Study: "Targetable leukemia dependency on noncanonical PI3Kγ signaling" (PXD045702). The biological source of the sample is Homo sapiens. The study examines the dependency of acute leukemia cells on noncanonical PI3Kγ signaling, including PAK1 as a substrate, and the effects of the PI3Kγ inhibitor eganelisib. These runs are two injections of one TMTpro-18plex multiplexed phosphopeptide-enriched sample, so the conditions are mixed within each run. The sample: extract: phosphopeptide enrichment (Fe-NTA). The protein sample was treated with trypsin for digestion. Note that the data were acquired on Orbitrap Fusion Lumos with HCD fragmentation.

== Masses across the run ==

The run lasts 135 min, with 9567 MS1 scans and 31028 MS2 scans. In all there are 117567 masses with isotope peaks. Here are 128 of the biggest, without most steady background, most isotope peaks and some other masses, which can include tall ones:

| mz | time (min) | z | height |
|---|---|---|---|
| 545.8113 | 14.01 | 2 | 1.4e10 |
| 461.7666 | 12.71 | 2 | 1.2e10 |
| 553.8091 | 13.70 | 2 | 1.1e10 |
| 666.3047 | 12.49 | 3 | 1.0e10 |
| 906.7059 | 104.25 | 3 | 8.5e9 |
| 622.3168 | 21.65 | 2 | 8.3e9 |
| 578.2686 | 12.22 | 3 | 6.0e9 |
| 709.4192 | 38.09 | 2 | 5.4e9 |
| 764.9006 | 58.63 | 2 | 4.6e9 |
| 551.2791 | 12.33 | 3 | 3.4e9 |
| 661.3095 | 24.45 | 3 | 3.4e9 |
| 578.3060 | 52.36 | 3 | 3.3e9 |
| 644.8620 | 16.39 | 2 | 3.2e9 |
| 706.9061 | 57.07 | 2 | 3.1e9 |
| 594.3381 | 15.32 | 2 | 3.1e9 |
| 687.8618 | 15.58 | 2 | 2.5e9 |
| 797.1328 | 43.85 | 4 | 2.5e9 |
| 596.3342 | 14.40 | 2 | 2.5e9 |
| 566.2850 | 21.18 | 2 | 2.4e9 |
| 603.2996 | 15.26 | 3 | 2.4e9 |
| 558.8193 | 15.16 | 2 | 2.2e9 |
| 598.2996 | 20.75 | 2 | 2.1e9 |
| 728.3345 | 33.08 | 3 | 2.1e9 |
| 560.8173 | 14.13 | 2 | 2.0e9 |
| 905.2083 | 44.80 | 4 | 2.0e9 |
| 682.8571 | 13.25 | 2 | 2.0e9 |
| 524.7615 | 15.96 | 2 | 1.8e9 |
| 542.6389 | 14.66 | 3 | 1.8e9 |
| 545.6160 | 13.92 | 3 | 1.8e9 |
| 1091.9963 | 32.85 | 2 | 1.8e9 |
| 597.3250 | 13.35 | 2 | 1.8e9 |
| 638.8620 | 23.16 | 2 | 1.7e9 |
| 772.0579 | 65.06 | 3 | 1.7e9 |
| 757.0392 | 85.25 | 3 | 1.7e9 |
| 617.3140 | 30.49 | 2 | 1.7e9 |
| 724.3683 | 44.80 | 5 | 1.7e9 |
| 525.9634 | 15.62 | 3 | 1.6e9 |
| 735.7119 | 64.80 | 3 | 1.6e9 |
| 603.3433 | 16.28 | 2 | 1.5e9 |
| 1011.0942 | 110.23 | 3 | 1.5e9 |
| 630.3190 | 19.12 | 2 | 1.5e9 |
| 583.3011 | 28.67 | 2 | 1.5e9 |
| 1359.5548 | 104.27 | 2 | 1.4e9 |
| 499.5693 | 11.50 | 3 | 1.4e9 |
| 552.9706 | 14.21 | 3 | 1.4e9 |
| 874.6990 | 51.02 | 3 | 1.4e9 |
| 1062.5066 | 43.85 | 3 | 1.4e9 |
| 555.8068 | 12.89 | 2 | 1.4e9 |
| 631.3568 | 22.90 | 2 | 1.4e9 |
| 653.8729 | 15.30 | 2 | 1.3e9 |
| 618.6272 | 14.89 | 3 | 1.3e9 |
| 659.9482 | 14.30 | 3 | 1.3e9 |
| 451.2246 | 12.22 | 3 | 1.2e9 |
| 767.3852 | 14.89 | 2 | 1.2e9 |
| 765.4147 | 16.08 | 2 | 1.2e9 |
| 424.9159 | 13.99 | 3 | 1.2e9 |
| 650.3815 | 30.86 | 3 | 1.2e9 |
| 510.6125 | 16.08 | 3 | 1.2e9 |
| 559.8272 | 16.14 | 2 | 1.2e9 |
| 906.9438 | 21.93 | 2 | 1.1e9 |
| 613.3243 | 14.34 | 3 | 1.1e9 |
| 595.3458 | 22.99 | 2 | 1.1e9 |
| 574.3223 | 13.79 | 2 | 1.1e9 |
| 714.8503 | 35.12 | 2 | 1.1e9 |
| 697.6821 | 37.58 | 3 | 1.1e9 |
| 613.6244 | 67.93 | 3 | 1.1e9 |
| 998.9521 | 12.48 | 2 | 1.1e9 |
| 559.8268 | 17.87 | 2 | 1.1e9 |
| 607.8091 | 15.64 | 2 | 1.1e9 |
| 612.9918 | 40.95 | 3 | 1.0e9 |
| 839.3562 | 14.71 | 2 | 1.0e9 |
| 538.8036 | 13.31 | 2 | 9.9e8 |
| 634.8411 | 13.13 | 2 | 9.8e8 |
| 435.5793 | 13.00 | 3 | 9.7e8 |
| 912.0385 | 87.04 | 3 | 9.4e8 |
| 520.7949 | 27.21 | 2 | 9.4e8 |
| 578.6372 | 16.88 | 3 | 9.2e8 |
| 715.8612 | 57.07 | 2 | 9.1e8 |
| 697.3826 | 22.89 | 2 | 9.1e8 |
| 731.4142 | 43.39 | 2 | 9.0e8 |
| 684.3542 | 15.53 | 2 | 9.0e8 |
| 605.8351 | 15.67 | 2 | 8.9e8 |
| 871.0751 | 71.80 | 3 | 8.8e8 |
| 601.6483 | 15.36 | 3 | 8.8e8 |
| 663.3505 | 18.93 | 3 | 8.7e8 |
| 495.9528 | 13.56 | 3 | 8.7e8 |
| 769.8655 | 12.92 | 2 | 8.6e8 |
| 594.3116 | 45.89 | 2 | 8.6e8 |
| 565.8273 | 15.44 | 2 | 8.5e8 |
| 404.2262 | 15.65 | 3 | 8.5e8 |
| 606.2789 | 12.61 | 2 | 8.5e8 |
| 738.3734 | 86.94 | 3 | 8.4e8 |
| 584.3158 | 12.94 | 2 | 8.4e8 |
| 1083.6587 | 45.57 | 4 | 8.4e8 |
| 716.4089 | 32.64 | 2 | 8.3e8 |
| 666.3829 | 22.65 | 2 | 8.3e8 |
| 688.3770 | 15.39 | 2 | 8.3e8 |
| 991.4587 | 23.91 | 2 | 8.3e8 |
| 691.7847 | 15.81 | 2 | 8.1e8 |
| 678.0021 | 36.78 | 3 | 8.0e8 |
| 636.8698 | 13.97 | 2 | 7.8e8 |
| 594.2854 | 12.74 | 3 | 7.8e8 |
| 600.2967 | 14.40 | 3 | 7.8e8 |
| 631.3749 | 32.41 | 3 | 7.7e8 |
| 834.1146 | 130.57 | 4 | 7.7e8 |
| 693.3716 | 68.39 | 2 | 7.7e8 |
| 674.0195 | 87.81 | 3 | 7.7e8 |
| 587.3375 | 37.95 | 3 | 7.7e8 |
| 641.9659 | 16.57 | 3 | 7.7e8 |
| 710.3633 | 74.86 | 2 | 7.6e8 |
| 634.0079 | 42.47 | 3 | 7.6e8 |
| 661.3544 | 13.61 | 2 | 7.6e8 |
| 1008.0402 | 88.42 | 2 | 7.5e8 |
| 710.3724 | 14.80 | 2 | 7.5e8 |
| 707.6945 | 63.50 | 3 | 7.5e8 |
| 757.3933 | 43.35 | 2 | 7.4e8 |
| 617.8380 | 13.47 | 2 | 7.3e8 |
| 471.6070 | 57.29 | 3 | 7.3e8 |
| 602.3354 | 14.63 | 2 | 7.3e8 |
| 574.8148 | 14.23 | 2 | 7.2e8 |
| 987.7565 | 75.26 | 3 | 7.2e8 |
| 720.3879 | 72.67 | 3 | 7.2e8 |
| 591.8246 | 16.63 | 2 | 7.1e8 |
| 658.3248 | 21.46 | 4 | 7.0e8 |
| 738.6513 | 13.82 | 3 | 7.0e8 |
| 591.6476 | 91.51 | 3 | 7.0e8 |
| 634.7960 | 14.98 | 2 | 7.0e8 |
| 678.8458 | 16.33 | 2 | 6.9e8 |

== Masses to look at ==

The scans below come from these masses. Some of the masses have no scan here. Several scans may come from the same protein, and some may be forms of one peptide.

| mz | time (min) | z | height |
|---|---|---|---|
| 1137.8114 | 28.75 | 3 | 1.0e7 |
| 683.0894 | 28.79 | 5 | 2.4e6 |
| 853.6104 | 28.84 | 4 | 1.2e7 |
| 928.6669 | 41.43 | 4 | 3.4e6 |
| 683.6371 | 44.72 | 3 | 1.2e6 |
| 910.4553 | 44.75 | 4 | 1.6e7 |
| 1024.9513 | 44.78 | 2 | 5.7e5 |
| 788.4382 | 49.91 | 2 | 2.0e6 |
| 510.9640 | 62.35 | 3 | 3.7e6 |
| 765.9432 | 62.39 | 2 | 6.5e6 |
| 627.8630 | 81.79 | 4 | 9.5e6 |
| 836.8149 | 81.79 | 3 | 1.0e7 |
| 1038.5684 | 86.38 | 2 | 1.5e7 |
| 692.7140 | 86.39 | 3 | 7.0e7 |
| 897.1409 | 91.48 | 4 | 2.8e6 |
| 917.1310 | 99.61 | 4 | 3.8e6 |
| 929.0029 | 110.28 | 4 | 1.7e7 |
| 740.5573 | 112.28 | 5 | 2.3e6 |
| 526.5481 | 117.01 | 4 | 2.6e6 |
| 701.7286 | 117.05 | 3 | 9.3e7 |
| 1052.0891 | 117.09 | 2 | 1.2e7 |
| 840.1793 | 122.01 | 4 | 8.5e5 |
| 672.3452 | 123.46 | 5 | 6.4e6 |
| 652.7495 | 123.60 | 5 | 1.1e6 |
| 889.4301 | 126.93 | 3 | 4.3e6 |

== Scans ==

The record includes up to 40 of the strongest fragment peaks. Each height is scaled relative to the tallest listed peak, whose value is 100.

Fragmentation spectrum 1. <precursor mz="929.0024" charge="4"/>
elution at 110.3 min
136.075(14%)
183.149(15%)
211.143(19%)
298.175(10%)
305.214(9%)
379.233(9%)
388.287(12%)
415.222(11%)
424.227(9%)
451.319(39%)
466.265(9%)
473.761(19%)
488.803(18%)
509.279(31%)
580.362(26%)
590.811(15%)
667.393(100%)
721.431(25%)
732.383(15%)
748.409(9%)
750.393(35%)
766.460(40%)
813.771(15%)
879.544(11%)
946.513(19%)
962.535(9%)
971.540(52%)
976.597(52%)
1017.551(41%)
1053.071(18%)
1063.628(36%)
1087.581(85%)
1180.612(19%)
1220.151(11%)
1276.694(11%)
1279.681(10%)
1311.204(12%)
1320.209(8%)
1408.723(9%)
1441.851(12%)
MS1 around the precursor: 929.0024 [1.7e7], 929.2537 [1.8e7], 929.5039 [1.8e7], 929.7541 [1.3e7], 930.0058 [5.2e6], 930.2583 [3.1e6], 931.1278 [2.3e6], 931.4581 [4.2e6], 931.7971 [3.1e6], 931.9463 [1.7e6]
Annotated peaks:
y1 +K[TMTpro]: 451.319
y2 +E: 580.362
y3 +S: 667.393
y4 +V: 766.460
y5 +L: 879.544
y6 +P: 976.597
y6^2: 488.803
y7 +S: 1063.628
y11: 1441.851
y11^2: 721.431
b5: 750.393
b7 +PV: 946.513
b8 +A: 1017.551
b9 +Y: 1180.612
b10 +V: 1279.681
b11 +E: 1408.723
b13^2 +TK[TMTpro]: 971.540
b14^2 +Y: 1053.071
b5-H2O: 732.383
b13-H2O^2: 962.535
b15-H3PO4^2: 1087.581
b18-H3PO4^2: 1220.151
b19-H3PO4^2: 1276.694
b20-H3PO4^2: 1320.209
internal PL-CO: 183.149
internal PL: 211.143
internal ISP: 298.175
internal PPAI: 379.233
internal PPAIS: 466.265
immonium Y: 136.075
tag ion: 305.214
Best match: [TMTpro]-PSSSSPVAYVETK[TMTpro]YS[Phospho]PPAISPLVSEK[TMTpro] - confident, 98%
Source protein: Ubiquitin carboxyl-terminal hydrolase 10 (USP10, Q14694)

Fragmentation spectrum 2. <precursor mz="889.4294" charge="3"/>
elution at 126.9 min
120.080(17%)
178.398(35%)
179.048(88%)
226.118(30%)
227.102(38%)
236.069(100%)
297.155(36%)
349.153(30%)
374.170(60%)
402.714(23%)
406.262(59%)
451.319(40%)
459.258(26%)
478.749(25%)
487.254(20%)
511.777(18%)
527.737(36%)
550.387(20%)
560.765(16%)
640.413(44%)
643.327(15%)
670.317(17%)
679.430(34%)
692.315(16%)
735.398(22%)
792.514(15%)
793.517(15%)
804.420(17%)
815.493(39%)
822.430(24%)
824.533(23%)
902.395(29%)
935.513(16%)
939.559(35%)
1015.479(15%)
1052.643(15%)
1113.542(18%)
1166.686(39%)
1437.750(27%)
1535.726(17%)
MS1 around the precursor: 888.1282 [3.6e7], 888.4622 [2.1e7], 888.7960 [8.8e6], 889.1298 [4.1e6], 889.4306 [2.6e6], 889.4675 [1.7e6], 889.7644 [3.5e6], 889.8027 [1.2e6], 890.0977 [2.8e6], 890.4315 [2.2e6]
Annotated peaks:
y1 +C[Carbamidomethyl]: 179.048
y2 +G: 236.069
y3 +L: 349.153
b1 +[TMTpro]-T: 406.262
b3 +PS[Phospho]: 670.317
b11: 1535.726
y10-H2O: 1113.542
b4-H3PO4: 735.398
b5-H3PO4: 822.430
b5-H2O: 902.395
b6-H3PO4: 935.513
b6-H2O: 1015.479
b11-H3PO4: 1437.750
internal PQA: 297.155
internal PEF: 374.170
internal PEFI: 487.254
immonium F: 120.080
Best match: [TMTpro]-TPS[Phospho]YSISSTLNPQAPEFILGC[Carbamidomethyl] - fairly confident, 85%
Source protein: Ubiquitin carboxyl-terminal hydrolase 10 (USP10, Q14694)

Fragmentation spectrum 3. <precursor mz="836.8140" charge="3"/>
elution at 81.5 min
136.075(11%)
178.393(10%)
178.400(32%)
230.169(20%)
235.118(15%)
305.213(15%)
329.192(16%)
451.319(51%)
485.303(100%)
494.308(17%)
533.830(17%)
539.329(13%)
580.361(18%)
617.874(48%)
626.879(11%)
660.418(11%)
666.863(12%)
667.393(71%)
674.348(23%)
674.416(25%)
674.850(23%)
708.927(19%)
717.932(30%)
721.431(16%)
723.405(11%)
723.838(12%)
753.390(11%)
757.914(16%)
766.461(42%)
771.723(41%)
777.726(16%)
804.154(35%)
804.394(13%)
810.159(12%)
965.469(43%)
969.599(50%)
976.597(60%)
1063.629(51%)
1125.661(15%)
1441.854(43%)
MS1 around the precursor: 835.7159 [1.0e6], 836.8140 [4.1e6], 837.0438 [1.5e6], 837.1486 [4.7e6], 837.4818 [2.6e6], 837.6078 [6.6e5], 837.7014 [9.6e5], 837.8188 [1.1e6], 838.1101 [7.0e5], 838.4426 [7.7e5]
Against scan 1, this peptide measures about 1204.56 Da lighter. Recurring here: that scan's y1, y2, y3, y4, y6, y7, y11 and y11^2.
Annotated peaks:
y1 +K[TMTpro]: 451.319
y2 +E: 580.361
y3 +S: 667.393
y4 +V: 766.461
y6 +PL: 976.597
y7 +S: 1063.629
y11: 1441.854
y11^2: 721.431
b6^2: 666.863
b7^2 +I: 723.405
b3-H3PO4: 969.599
b3-H3PO4^2: 485.303
b4-H3PO4^2: 533.830
b6-H3PO4^2: 617.874
b7-H3PO4^2: 674.416
b8-H3PO4^2: 717.932
b8-H2O^2: 757.914
prec-H3PO4^3: 804.154
immonium Y: 136.075
tag ion: 305.213
Best match: [TMTpro]-K[TMTpro]YS[Phospho]PPAISPLVSEK[TMTpro] - confident, 99%
Source protein: Ubiquitin carboxyl-terminal hydrolase 10 (USP10, Q14694)

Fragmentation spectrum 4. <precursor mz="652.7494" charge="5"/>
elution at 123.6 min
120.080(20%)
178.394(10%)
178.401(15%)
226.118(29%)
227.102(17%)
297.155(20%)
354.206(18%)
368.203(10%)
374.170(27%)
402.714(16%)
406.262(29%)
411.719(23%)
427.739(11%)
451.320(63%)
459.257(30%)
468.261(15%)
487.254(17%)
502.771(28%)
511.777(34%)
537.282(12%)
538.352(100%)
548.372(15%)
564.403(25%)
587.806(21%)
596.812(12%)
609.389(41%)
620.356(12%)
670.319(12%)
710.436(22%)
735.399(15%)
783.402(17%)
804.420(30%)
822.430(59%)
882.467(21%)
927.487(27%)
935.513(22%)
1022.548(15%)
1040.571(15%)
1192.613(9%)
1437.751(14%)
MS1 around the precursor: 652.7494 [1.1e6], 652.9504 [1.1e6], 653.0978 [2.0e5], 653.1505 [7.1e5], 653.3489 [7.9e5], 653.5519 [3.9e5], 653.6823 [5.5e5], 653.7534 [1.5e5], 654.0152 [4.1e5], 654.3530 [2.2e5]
Annotated peaks:
y1 +K[TMTpro]: 451.320
y2 +S: 538.352
y3 +A: 609.389
y4 +T: 710.436
y6 +GC[Carbamidomethyl]: 927.487
y7 +L: 1040.571
b1 +[TMTpro]-T: 406.262
b4 +PS[Dehydrated]Y: 735.399
b5 +S: 822.430
b6 +I: 935.513
b7 +S: 1022.548
b11: 1437.751
b5-H2O: 804.420
b9-H2O: 1192.613
internal PQ: 226.118
internal PE: 227.102
internal PQA: 297.155
internal PEF: 374.170
internal PEFI: 487.254
internal PQAPEF: 670.319
immonium F: 120.080
Best match: [TMTpro]-TPS[Dehydrated]YSISSTLNPQAPEFILGC[Carbamidomethyl]TASK[TMTpro] - fairly confident, 85%
Source protein: Ubiquitin carboxyl-terminal hydrolase 10 (USP10, Q14694)

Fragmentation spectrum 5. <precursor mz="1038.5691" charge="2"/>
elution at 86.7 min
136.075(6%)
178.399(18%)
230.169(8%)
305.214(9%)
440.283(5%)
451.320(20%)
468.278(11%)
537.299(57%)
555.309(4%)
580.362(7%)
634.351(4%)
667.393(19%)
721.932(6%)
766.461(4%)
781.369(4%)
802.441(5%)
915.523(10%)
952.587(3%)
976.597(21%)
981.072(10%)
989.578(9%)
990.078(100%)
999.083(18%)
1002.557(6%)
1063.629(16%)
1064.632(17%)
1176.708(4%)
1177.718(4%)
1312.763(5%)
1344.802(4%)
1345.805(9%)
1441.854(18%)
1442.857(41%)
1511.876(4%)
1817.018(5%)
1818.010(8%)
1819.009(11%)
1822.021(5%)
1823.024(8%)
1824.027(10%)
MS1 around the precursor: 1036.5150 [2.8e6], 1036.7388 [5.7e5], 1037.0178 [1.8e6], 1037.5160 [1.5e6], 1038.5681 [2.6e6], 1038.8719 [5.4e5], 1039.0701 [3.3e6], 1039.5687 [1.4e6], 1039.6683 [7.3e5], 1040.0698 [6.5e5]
Relative to scan 3, the neutral mass is about 432.30 Da lighter. Recurring here: that scan's y1, y2, y3, y4, y6, y7 and y11.
Annotated peaks:
y1 +K[TMTpro]: 451.320
y2 +E: 580.362
y3 +S: 667.393
y4 +V: 766.461
y6 +PL: 976.597
y7 +S: 1063.629
y8 +I: 1176.708
y10 +PA: 1344.802
y11 +P: 1441.854
b1 +[TMTpro]-Y: 468.278
b2-H3PO4: 537.299
b3-H3PO4: 634.351
b5-H3PO4: 802.441
b6-H3PO4: 915.523
b7-H3PO4: 1002.557
a1: 440.283
prec-H3PO4^2: 989.578
immonium Y: 136.075
tag ion: 305.214
y7+i: 1064.632
y8+i: 1177.718
Best match: [TMTpro]-YS[Phospho]PPAISPLVSEK[TMTpro] - confident, 99%
Source protein: Ubiquitin carboxyl-terminal hydrolase 10 (USP10, Q14694)

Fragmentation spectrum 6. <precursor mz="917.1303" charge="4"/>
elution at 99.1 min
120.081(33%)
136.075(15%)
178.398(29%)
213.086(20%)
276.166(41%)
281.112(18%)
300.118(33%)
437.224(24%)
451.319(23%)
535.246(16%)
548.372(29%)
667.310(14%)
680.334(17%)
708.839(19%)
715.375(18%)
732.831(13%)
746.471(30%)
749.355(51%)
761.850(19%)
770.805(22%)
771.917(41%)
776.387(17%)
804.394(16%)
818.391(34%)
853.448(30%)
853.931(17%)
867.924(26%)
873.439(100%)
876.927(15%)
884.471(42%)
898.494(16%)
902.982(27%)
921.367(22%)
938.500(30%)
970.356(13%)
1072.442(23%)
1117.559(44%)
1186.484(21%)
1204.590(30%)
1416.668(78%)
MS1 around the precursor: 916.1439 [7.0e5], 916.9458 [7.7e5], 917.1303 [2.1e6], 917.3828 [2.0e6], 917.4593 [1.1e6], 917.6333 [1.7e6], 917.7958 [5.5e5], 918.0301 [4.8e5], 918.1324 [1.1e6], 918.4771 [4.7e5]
Annotated peaks:
y2 +TR: 276.166
y5 +GSD: 535.246
y8 +GAL: 776.387
y9 +P: 873.439
y9^2: 437.224
y11 +PF: 1117.559
y12 +S: 1204.590
y14 +PD: 1416.668
y14^2: 708.839
b3 +[TMTpro]-TC[Carbamidomethyl]N: 680.334
b6 +S[Phospho]PQ: 1072.442
b7 +N: 1186.484
b4-H3PO4: 749.355
internal PD: 213.086
internal PDS: 300.118
immonium F: 120.081
Best match: [TMTpro]-TC[Carbamidomethyl]NS[Phospho]PQNSTDS[Phospho]VS[Phospho]DIVPDSPFPGALGSDTR - doubtful, 25% / [TMTpro]-TC[Carbamidomethyl]NS[Phospho]PQNS[Phospho]TDSVS[Phospho]DIVPDSPFPGALGSDTR - doubtful, 20% / [TMTpro]-TC[Carbamidomethyl]NS[Phospho]PQNS[Phospho]TDS[Phospho]VSDIVPDSPFPGALGSDTR - doubtful, 20% / [TMTpro]-TC[Carbamidomethyl]NS[Phospho]PQNST[Phospho]DSVS[Phospho]DIVPDSPFPGALGSDTR - doubtful, 10%
The doubt is over which residue is modified.
Source protein: Ubiquitin carboxyl-terminal hydrolase 10 (USP10, Q14694), if the peptide is right

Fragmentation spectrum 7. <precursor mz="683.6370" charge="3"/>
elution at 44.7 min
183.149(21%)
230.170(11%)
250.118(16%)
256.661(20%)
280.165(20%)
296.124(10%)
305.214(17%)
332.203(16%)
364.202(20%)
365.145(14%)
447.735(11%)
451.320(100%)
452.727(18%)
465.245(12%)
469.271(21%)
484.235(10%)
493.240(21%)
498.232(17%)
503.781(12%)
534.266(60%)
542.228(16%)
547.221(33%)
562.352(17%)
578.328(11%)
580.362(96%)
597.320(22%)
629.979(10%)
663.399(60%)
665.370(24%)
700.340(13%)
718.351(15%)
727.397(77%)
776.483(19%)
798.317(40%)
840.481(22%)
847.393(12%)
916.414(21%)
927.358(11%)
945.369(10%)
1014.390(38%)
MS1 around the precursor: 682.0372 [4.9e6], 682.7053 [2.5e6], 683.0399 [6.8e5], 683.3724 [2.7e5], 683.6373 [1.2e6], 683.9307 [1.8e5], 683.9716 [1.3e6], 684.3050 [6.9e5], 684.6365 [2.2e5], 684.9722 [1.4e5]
Annotated peaks:
y1 +K[TMTpro]: 451.320
y2 +E: 580.362
y3 +M[Oxidation]: 727.397
y3^2: 364.202
y4 +L: 840.481
y5^2 +P: 469.271
b1 +[TMTpro]-C[Carbamidomethyl]: 465.245
b5: 945.369
y2-H2O: 562.352
y3-CH4SO: 663.399
y3-CH4SO^2: 332.203
y4-CH4SO: 776.483
y6-H3PO4^2: 503.781
b2-H3PO4: 534.266
b4-H3PO4: 718.351
b4-H2O: 798.317
b5-H3PO4: 847.393
b5-H2O: 927.358
b6-H3PO4: 1014.390
tag ion: 305.214
Best match: [TMTpro]-C[Carbamidomethyl]S[Phospho]PSES[Phospho]PLM[Oxidation]EK[TMTpro] - confident, 99%
Source protein: Sodium-dependent phosphate transporter 1 (SLC20A1, Q8WUM9)

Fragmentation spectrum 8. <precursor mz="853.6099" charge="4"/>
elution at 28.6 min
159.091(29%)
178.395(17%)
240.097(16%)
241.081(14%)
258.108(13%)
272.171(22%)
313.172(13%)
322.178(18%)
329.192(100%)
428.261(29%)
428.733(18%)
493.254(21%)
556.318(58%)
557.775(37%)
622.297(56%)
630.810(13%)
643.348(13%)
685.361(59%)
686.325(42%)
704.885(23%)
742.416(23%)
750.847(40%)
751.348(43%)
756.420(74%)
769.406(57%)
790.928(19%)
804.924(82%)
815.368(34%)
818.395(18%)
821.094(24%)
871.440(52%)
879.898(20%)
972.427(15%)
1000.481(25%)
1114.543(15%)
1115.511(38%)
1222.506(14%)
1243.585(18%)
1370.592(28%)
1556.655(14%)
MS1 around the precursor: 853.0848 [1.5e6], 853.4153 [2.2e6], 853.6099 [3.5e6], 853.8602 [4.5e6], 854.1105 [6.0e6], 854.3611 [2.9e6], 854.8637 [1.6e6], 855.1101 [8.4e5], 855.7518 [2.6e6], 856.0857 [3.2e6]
Annotated peaks:
y2 +PR: 272.171
y3 +G: 329.192
y4 +V: 428.261
y6 +EQ: 685.361
y7 +W: 871.440
y8 +E: 1000.481
y9 +D: 1115.511
b2 +[TMTpro]-NH: 556.318
b3 +S: 643.348
b3^2: 322.178
b4 +V: 742.416
b5^2 +N: 428.733
b6^2 +E: 493.254
b7 +E: 1114.543
b7^2: 557.775
b8 +E: 1243.585
b8^2: 622.297
b9^2 +Q: 686.325
b10^2 +E: 750.847
b11^2 +E: 815.368
b14^2 +QGE: 972.427
y12-H3PO4: 1370.592
y14-H3PO4: 1556.655
b3-H2O^2: 313.172
internal EQ-H2O: 240.097
internal EQ: 258.108
immonium W: 159.091
b10^2+i: 751.348
Best match: [TMTpro]-NHSVNEEEQEEQGEGS[Phospho]EDEWEQVGPR - confident, 99%
Source protein: Ubiquitin carboxyl-terminal hydrolase 10 (USP10, Q14694)

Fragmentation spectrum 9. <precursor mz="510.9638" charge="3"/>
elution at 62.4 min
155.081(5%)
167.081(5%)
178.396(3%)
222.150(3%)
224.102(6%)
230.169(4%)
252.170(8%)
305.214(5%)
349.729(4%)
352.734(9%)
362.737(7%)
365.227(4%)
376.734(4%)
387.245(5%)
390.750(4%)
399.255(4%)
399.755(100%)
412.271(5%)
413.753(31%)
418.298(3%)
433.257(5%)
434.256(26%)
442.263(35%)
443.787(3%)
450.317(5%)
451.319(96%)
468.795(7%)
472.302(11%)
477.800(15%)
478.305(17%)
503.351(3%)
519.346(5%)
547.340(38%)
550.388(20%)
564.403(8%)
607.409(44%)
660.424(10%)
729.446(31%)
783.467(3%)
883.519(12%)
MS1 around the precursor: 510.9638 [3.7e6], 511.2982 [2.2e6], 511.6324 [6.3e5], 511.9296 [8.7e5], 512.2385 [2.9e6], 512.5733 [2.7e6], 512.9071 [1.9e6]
Annotated peaks:
y1 +K[TMTpro]: 451.319
y2 +V: 550.388
y3 +G: 607.409
y4^2 +P: 352.734
b1 +[TMTpro]-E: 434.256
b2 +L: 547.340
b3 +L: 660.424
y5-H3PO4^2: 387.245
y6-H3PO4^2: 443.787
b4-H3PO4: 729.446
b6-H3PO4: 883.519
a2: 519.346
prec-H3PO4^3: 478.305
internal PG: 155.081
tag ion: 305.214
Best match: [TMTpro]-ELLS[Phospho]PGVK[TMTpro] - confident, 99%
Source protein: Ubiquitin carboxyl-terminal hydrolase 10 (USP10, Q14694)

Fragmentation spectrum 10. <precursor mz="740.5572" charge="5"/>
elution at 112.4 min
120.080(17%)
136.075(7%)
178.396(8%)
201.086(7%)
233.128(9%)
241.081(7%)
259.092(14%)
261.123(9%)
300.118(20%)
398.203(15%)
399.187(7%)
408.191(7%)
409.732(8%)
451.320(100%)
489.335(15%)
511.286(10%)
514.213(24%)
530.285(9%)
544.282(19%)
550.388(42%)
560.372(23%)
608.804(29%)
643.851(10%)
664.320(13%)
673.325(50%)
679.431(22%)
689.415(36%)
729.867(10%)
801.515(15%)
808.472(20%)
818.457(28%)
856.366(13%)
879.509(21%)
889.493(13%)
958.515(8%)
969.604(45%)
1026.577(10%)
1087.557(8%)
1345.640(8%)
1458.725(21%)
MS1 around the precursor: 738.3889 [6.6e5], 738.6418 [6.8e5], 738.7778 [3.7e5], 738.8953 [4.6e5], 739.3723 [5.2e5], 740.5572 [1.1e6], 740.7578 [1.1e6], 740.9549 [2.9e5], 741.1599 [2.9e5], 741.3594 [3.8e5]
Annotated peaks: -
Best match: unidentified

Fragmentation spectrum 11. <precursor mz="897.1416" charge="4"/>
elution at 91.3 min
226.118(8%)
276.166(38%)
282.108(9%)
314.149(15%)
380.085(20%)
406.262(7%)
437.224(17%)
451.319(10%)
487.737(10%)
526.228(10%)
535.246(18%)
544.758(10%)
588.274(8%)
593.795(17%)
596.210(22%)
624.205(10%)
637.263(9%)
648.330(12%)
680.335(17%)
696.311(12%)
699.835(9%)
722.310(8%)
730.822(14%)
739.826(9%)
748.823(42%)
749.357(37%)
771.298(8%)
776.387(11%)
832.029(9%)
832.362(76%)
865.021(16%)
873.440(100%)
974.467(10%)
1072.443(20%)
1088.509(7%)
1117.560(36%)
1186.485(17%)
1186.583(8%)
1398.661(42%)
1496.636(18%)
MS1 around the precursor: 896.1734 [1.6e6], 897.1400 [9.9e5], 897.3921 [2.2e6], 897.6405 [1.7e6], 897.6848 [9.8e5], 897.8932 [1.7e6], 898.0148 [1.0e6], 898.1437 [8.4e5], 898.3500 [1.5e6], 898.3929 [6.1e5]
Annotated peaks:
y2 +TR: 276.166
y5 +GSD: 535.246
y6 +L: 648.330
y8 +GA: 776.387
y9 +P: 873.440
y9^2: 437.224
y11 +PF: 1117.560
y14 +PDS[Phospho]: 1496.636
y14^2: 748.823
b1 +[TMTpro]-T: 406.262
b3 +C[Carbamidomethyl]N: 680.335
b6 +S[Phospho]PQ: 1072.443
b7 +N: 1186.485
y12-H3PO4: 1186.583
y12-H3PO4^2: 593.795
y14-H3PO4: 1398.661
y14-H3PO4^2: 699.835
b4-H3PO4: 749.357
b6-H3PO4: 974.467
b7-H3PO4: 1088.509
internal PQ: 226.118
internal PDS[Phospho]: 380.085
internal PDS[Phospho]PF: 624.205
Best match: [TMTpro]-TC[Carbamidomethyl]NS[Phospho]PQNSTDSVSDIVPDS[Phospho]PFPGALGSDTR - fairly confident, 90%
Source protein: Ubiquitin carboxyl-terminal hydrolase 10 (USP10, Q14694)

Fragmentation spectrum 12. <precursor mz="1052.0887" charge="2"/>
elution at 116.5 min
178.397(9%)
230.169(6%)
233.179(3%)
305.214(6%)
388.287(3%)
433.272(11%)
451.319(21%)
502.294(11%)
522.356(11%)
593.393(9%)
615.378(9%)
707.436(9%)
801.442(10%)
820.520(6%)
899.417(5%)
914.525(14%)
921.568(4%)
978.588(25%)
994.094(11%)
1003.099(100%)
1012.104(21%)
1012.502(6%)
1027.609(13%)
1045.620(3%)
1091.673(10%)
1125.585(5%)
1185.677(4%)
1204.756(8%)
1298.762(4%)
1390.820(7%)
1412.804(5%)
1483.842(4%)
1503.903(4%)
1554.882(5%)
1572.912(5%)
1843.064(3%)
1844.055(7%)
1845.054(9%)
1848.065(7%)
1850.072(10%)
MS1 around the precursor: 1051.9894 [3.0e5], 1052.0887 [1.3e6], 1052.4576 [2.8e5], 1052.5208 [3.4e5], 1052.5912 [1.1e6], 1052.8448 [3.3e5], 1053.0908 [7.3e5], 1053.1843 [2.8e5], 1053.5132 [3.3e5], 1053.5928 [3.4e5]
Annotated peaks:
y1 +K[TMTpro]: 451.319
y2 +A: 522.356
y3 +A: 593.393
y4 +N: 707.436
y5 +L: 820.520
y6 +T: 921.568
y7 +G: 978.588
y8 +I: 1091.673
y9 +L: 1204.756
y11 +GE: 1390.820
y12 +L: 1503.903
b1 +[TMTpro]-Q: 433.272
b5: 899.417
b6 +L: 1012.502
b7 +I: 1125.585
y13-H3PO4: 1572.912
b2-H3PO4: 502.294
b3-H3PO4: 615.378
b5-H3PO4: 801.442
b6-H3PO4: 914.525
b7-H3PO4: 1027.609
b9-H3PO4: 1185.677
b10-H3PO4: 1298.762
b11-H3PO4: 1412.804
b12-H3PO4: 1483.842
b13-H3PO4: 1554.882
prec-H3PO4^2: 1003.099
tag ion: 305.214
Best match: [TMTpro]-QS[Phospho]LGELIGTLNAAK[TMTpro] - confident, 99%
Source protein: Triosephosphate isomerase (TPI1, P60174)

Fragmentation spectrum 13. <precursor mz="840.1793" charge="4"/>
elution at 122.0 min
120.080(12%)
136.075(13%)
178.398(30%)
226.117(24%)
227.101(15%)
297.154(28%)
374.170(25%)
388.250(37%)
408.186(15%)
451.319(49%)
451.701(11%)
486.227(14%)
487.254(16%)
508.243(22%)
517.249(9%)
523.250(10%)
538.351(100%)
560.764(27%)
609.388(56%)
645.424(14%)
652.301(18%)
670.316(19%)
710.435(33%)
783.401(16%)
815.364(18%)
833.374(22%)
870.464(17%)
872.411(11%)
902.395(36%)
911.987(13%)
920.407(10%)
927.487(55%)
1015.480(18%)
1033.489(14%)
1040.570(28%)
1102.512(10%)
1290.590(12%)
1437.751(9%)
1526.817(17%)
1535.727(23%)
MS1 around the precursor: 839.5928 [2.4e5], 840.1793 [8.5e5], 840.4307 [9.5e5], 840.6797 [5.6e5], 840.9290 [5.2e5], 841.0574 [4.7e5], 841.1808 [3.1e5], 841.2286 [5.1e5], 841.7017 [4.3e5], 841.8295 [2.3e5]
Relative to scan 2, this peptide measures about 691.42 Da heavier. Recurring here: scan 2's b3 and b11. Moved by the same mass: that scan's y1 to 870.464 (y5 here), y2 to 927.487 (y6 here), y3 to 1040.570 (y7 here).
Annotated peaks:
y1 +K[TMTpro]: 451.319
y2 +S: 538.351
y3 +A: 609.388
y4 +T: 710.435
y5 +C[Carbamidomethyl]: 870.464
y6 +G: 927.487
y7 +L: 1040.570
y11: 1526.817
y14^2 +PQA: 911.987
b1 +[TMTpro]-T[Phospho]: 486.227
b3 +PS: 670.316
b4 +Y: 833.374
b5 +S: 920.407
b6 +I: 1033.489
b11: 1535.727
b3-H2O: 652.301
b4-H2O: 815.364
b5-H2O: 902.395
b6-H2O: 1015.480
b7-H2O: 1102.512
b9-H2O: 1290.590
b11-H3PO4: 1437.751
internal PQ: 226.117
internal PE: 227.101
internal PQA: 297.154
internal PEF: 374.170
internal PEFI: 487.254
internal PQAPE: 523.250
immonium F: 120.080
immonium Y: 136.075
Best match: [TMTpro]-T[Phospho]PSYSISSTLNPQAPEFILGC[Carbamidomethyl]TASK[TMTpro] - confident, 99%
Source protein: Ubiquitin carboxyl-terminal hydrolase 10 (USP10, Q14694)

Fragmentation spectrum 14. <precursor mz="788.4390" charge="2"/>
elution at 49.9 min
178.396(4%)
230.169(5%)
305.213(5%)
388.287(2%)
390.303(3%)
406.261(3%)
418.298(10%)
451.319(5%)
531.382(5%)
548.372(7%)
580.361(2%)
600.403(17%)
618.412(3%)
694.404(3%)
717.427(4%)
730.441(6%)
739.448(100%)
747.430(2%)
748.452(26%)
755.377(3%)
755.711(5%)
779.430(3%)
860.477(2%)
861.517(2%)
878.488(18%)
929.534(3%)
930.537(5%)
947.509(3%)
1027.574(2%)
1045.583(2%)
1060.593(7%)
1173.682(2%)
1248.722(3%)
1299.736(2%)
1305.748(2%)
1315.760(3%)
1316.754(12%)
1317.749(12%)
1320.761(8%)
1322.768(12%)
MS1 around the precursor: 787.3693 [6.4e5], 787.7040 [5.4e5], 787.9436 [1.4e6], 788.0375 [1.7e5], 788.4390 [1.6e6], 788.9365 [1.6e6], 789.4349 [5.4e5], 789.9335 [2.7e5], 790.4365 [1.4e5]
Annotated peaks:
y1 +K[TMTpro]: 451.319
y2 +E: 580.361
y3 +N: 694.404
y5 +PS: 878.488
b1 +[TMTpro]-L: 418.298
b2 +L: 531.382
y5-H2O: 860.477
y6-H3PO4: 947.509
y7-H3PO4: 1060.593
b3-H3PO4: 600.403
b7-H3PO4: 1027.574
a1: 390.303
prec-H3PO4^2: 739.448
prec-H2O^2: 779.430
tag ion: 305.213
Best match: [TMTpro]-LLS[Phospho]PSNEK[TMTpro] - confident, 98%
Source protein: Ubiquitin carboxyl-terminal hydrolase 10 (USP10, Q14694)

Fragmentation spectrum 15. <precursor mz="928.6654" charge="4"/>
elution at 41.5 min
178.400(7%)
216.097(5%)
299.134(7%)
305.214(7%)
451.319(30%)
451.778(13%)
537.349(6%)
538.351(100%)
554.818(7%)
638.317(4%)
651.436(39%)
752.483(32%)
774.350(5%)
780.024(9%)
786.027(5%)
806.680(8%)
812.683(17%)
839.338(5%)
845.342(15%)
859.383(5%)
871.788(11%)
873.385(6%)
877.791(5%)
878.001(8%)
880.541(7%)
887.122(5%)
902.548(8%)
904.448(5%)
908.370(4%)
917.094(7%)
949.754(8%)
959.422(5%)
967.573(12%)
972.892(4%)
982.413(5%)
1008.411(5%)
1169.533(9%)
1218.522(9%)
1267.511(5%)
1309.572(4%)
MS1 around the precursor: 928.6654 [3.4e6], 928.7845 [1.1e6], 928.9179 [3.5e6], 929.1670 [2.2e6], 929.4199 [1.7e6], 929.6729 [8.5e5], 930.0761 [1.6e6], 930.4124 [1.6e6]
Annotated peaks:
y1 +K[TMTpro]: 451.319
y2 +S: 538.351
y3 +I: 651.436
y4 +T: 752.483
y5 +Q: 880.541
y6 +S: 967.573
b5: 902.548
b5^2: 451.778
b19^3: 878.001
b7-H3PO4^2: 554.818
b8-H3PO4^2: 638.317
b12-H3PO4^2: 908.370
b13-H3PO4^2: 972.892
b14-H3PO4^2: 1008.411
b19-H3PO4^2: 1267.511
internal SQ: 216.097
tag ion: 305.214
Best match: [TMTpro]-RGLRDS[Phospho]HS[Phospho]S[Phospho]EEDEASSQTDLSQTISK[TMTpro] - fairly confident, 90%
Source protein: Torsin-1A-interacting protein 1 (TOR1AIP1, Q5JTV8)

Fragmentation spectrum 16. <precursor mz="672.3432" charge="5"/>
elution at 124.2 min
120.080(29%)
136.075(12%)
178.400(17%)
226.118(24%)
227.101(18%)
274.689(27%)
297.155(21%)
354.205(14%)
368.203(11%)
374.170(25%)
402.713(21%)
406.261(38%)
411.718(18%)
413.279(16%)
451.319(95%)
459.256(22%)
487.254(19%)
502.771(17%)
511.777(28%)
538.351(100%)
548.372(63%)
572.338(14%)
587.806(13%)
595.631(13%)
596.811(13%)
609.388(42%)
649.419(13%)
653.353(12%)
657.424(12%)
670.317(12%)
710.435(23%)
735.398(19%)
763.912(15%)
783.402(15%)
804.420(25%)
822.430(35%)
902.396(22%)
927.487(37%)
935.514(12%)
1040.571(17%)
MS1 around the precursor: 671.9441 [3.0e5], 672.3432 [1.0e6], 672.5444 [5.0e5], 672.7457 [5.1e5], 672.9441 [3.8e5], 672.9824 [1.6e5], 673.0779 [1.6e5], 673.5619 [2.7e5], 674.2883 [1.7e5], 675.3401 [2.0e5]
Same neutral mass as scan 13, at another charge, but 2 min later. A modification may sit on another residue here, which would move the fragments between the two sites. The peaks in common include scan 13's b3, y1, y2, y3, y4, y6 and y7.
Annotated peaks:
y1 +K[TMTpro]: 451.319
y2 +S: 538.351
y3 +A: 609.388
y4 +T: 710.435
y6 +GC[Carbamidomethyl]: 927.487
y7 +L: 1040.571
y11^2: 763.912
b1 +[TMTpro]-T: 406.261
b3 +PS[Phospho]: 670.317
b3-H3PO4: 572.338
b4-H3PO4: 735.398
b5-H3PO4: 822.430
b5-H2O: 902.396
b6-H3PO4: 935.514
internal PQ: 226.118
internal PE: 227.101
internal PQA: 297.155
internal PEF: 374.170
internal PEFI: 487.254
immonium F: 120.080
immonium Y: 136.075
Best match: [TMTpro]-TPS[Phospho]YSISSTLNPQAPEFILGC[Carbamidomethyl]TASK[TMTpro] - fairly confident, 95%
Source protein: Ubiquitin carboxyl-terminal hydrolase 10 (USP10, Q14694)

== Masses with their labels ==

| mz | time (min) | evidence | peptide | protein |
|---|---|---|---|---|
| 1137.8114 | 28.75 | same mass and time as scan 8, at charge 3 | [TMTpro]-NHSVNEEEQEEQGEGS[Phospho]EDEWEQVGPR | USP10 |
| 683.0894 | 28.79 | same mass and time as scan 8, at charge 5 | [TMTpro]-NHSVNEEEQEEQGEGS[Phospho]EDEWEQVGPR | USP10 |
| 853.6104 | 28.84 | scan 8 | [TMTpro]-NHSVNEEEQEEQGEGS[Phospho]EDEWEQVGPR | USP10 |
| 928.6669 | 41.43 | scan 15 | [TMTpro]-RGLRDS[Phospho]HS[Phospho]S[Phospho]EEDEASSQTDLSQTISK[TMTpro] | TOR1AIP1 |
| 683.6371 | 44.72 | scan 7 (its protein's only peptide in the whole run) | [TMTpro]-C[Carbamidomethyl]S[Phospho]PSES[Phospho]PLM[Oxidation]EK[TMTpro] | SLC20A1 (rests on one peptide) |
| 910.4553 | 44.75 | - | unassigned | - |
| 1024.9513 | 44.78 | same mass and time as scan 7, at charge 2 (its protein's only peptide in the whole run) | [TMTpro]-C[Carbamidomethyl]S[Phospho]PSES[Phospho]PLM[Oxidation]EK[TMTpro] | SLC20A1 (rests on one peptide) |
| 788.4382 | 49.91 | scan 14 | [TMTpro]-LLS[Phospho]PSNEK[TMTpro] | USP10 |
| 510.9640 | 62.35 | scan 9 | [TMTpro]-ELLS[Phospho]PGVK[TMTpro] | USP10 |
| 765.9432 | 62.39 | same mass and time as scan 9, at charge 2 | [TMTpro]-ELLS[Phospho]PGVK[TMTpro] | USP10 |
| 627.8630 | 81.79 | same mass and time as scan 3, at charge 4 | [TMTpro]-K[TMTpro]YS[Phospho]PPAISPLVSEK[TMTpro] | USP10 |
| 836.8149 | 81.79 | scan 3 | [TMTpro]-K[TMTpro]YS[Phospho]PPAISPLVSEK[TMTpro] | USP10 |
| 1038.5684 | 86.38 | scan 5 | [TMTpro]-YS[Phospho]PPAISPLVSEK[TMTpro] | USP10 |
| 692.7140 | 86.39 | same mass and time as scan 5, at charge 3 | [TMTpro]-YS[Phospho]PPAISPLVSEK[TMTpro] | USP10 |
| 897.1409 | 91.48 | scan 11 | [TMTpro]-TC[Carbamidomethyl]NS[Phospho]PQNSTDSVSDIVPDS[Phospho]PFPGALGSDTR | USP10 |
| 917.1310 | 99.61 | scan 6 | [TMTpro]-TC[Carbamidomethyl]NS[Phospho]PQNSTDS[Phospho]VS[Phospho]DIVPDSPFPGALGSDTR (only a guess) | USP10, if the peptide is right |
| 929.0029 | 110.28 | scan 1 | [TMTpro]-PSSSSPVAYVETK[TMTpro]YS[Phospho]PPAISPLVSEK[TMTpro] | USP10 |
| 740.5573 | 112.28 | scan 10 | unassigned | - |
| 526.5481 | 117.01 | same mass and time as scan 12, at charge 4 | [TMTpro]-QS[Phospho]LGELIGTLNAAK[TMTpro] | TPI1 |
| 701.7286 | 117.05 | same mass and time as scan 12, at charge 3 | [TMTpro]-QS[Phospho]LGELIGTLNAAK[TMTpro] | TPI1 |
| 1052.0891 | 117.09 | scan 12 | [TMTpro]-QS[Phospho]LGELIGTLNAAK[TMTpro] | TPI1 |
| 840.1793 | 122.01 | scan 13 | [TMTpro]-T[Phospho]PSYSISSTLNPQAPEFILGC[Carbamidomethyl]TASK[TMTpro] | USP10 |
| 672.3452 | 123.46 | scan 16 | [TMTpro]-TPS[Phospho]YSISSTLNPQAPEFILGC[Carbamidomethyl]TASK[TMTpro] | USP10 |
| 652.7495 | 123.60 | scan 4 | [TMTpro]-TPS[Dehydrated]YSISSTLNPQAPEFILGC[Carbamidomethyl]TASK[TMTpro] | USP10 |
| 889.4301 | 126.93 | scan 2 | [TMTpro]-TPS[Phospho]YSISSTLNPQAPEFILGC[Carbamidomethyl] | USP10 |

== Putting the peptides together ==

- Scans 1, 2, 3, 4, 5, 8, 9, 11, 13, 14 and 16: 9 peptides of Ubiquitin carboxyl-terminal hydrolase 10 (USP10, Q14694). These scans cover residues 74-98, 208-237, 351-376, 545-552, 561-586 and 715-722 of its 798 residues. Scan 6 may belong here too.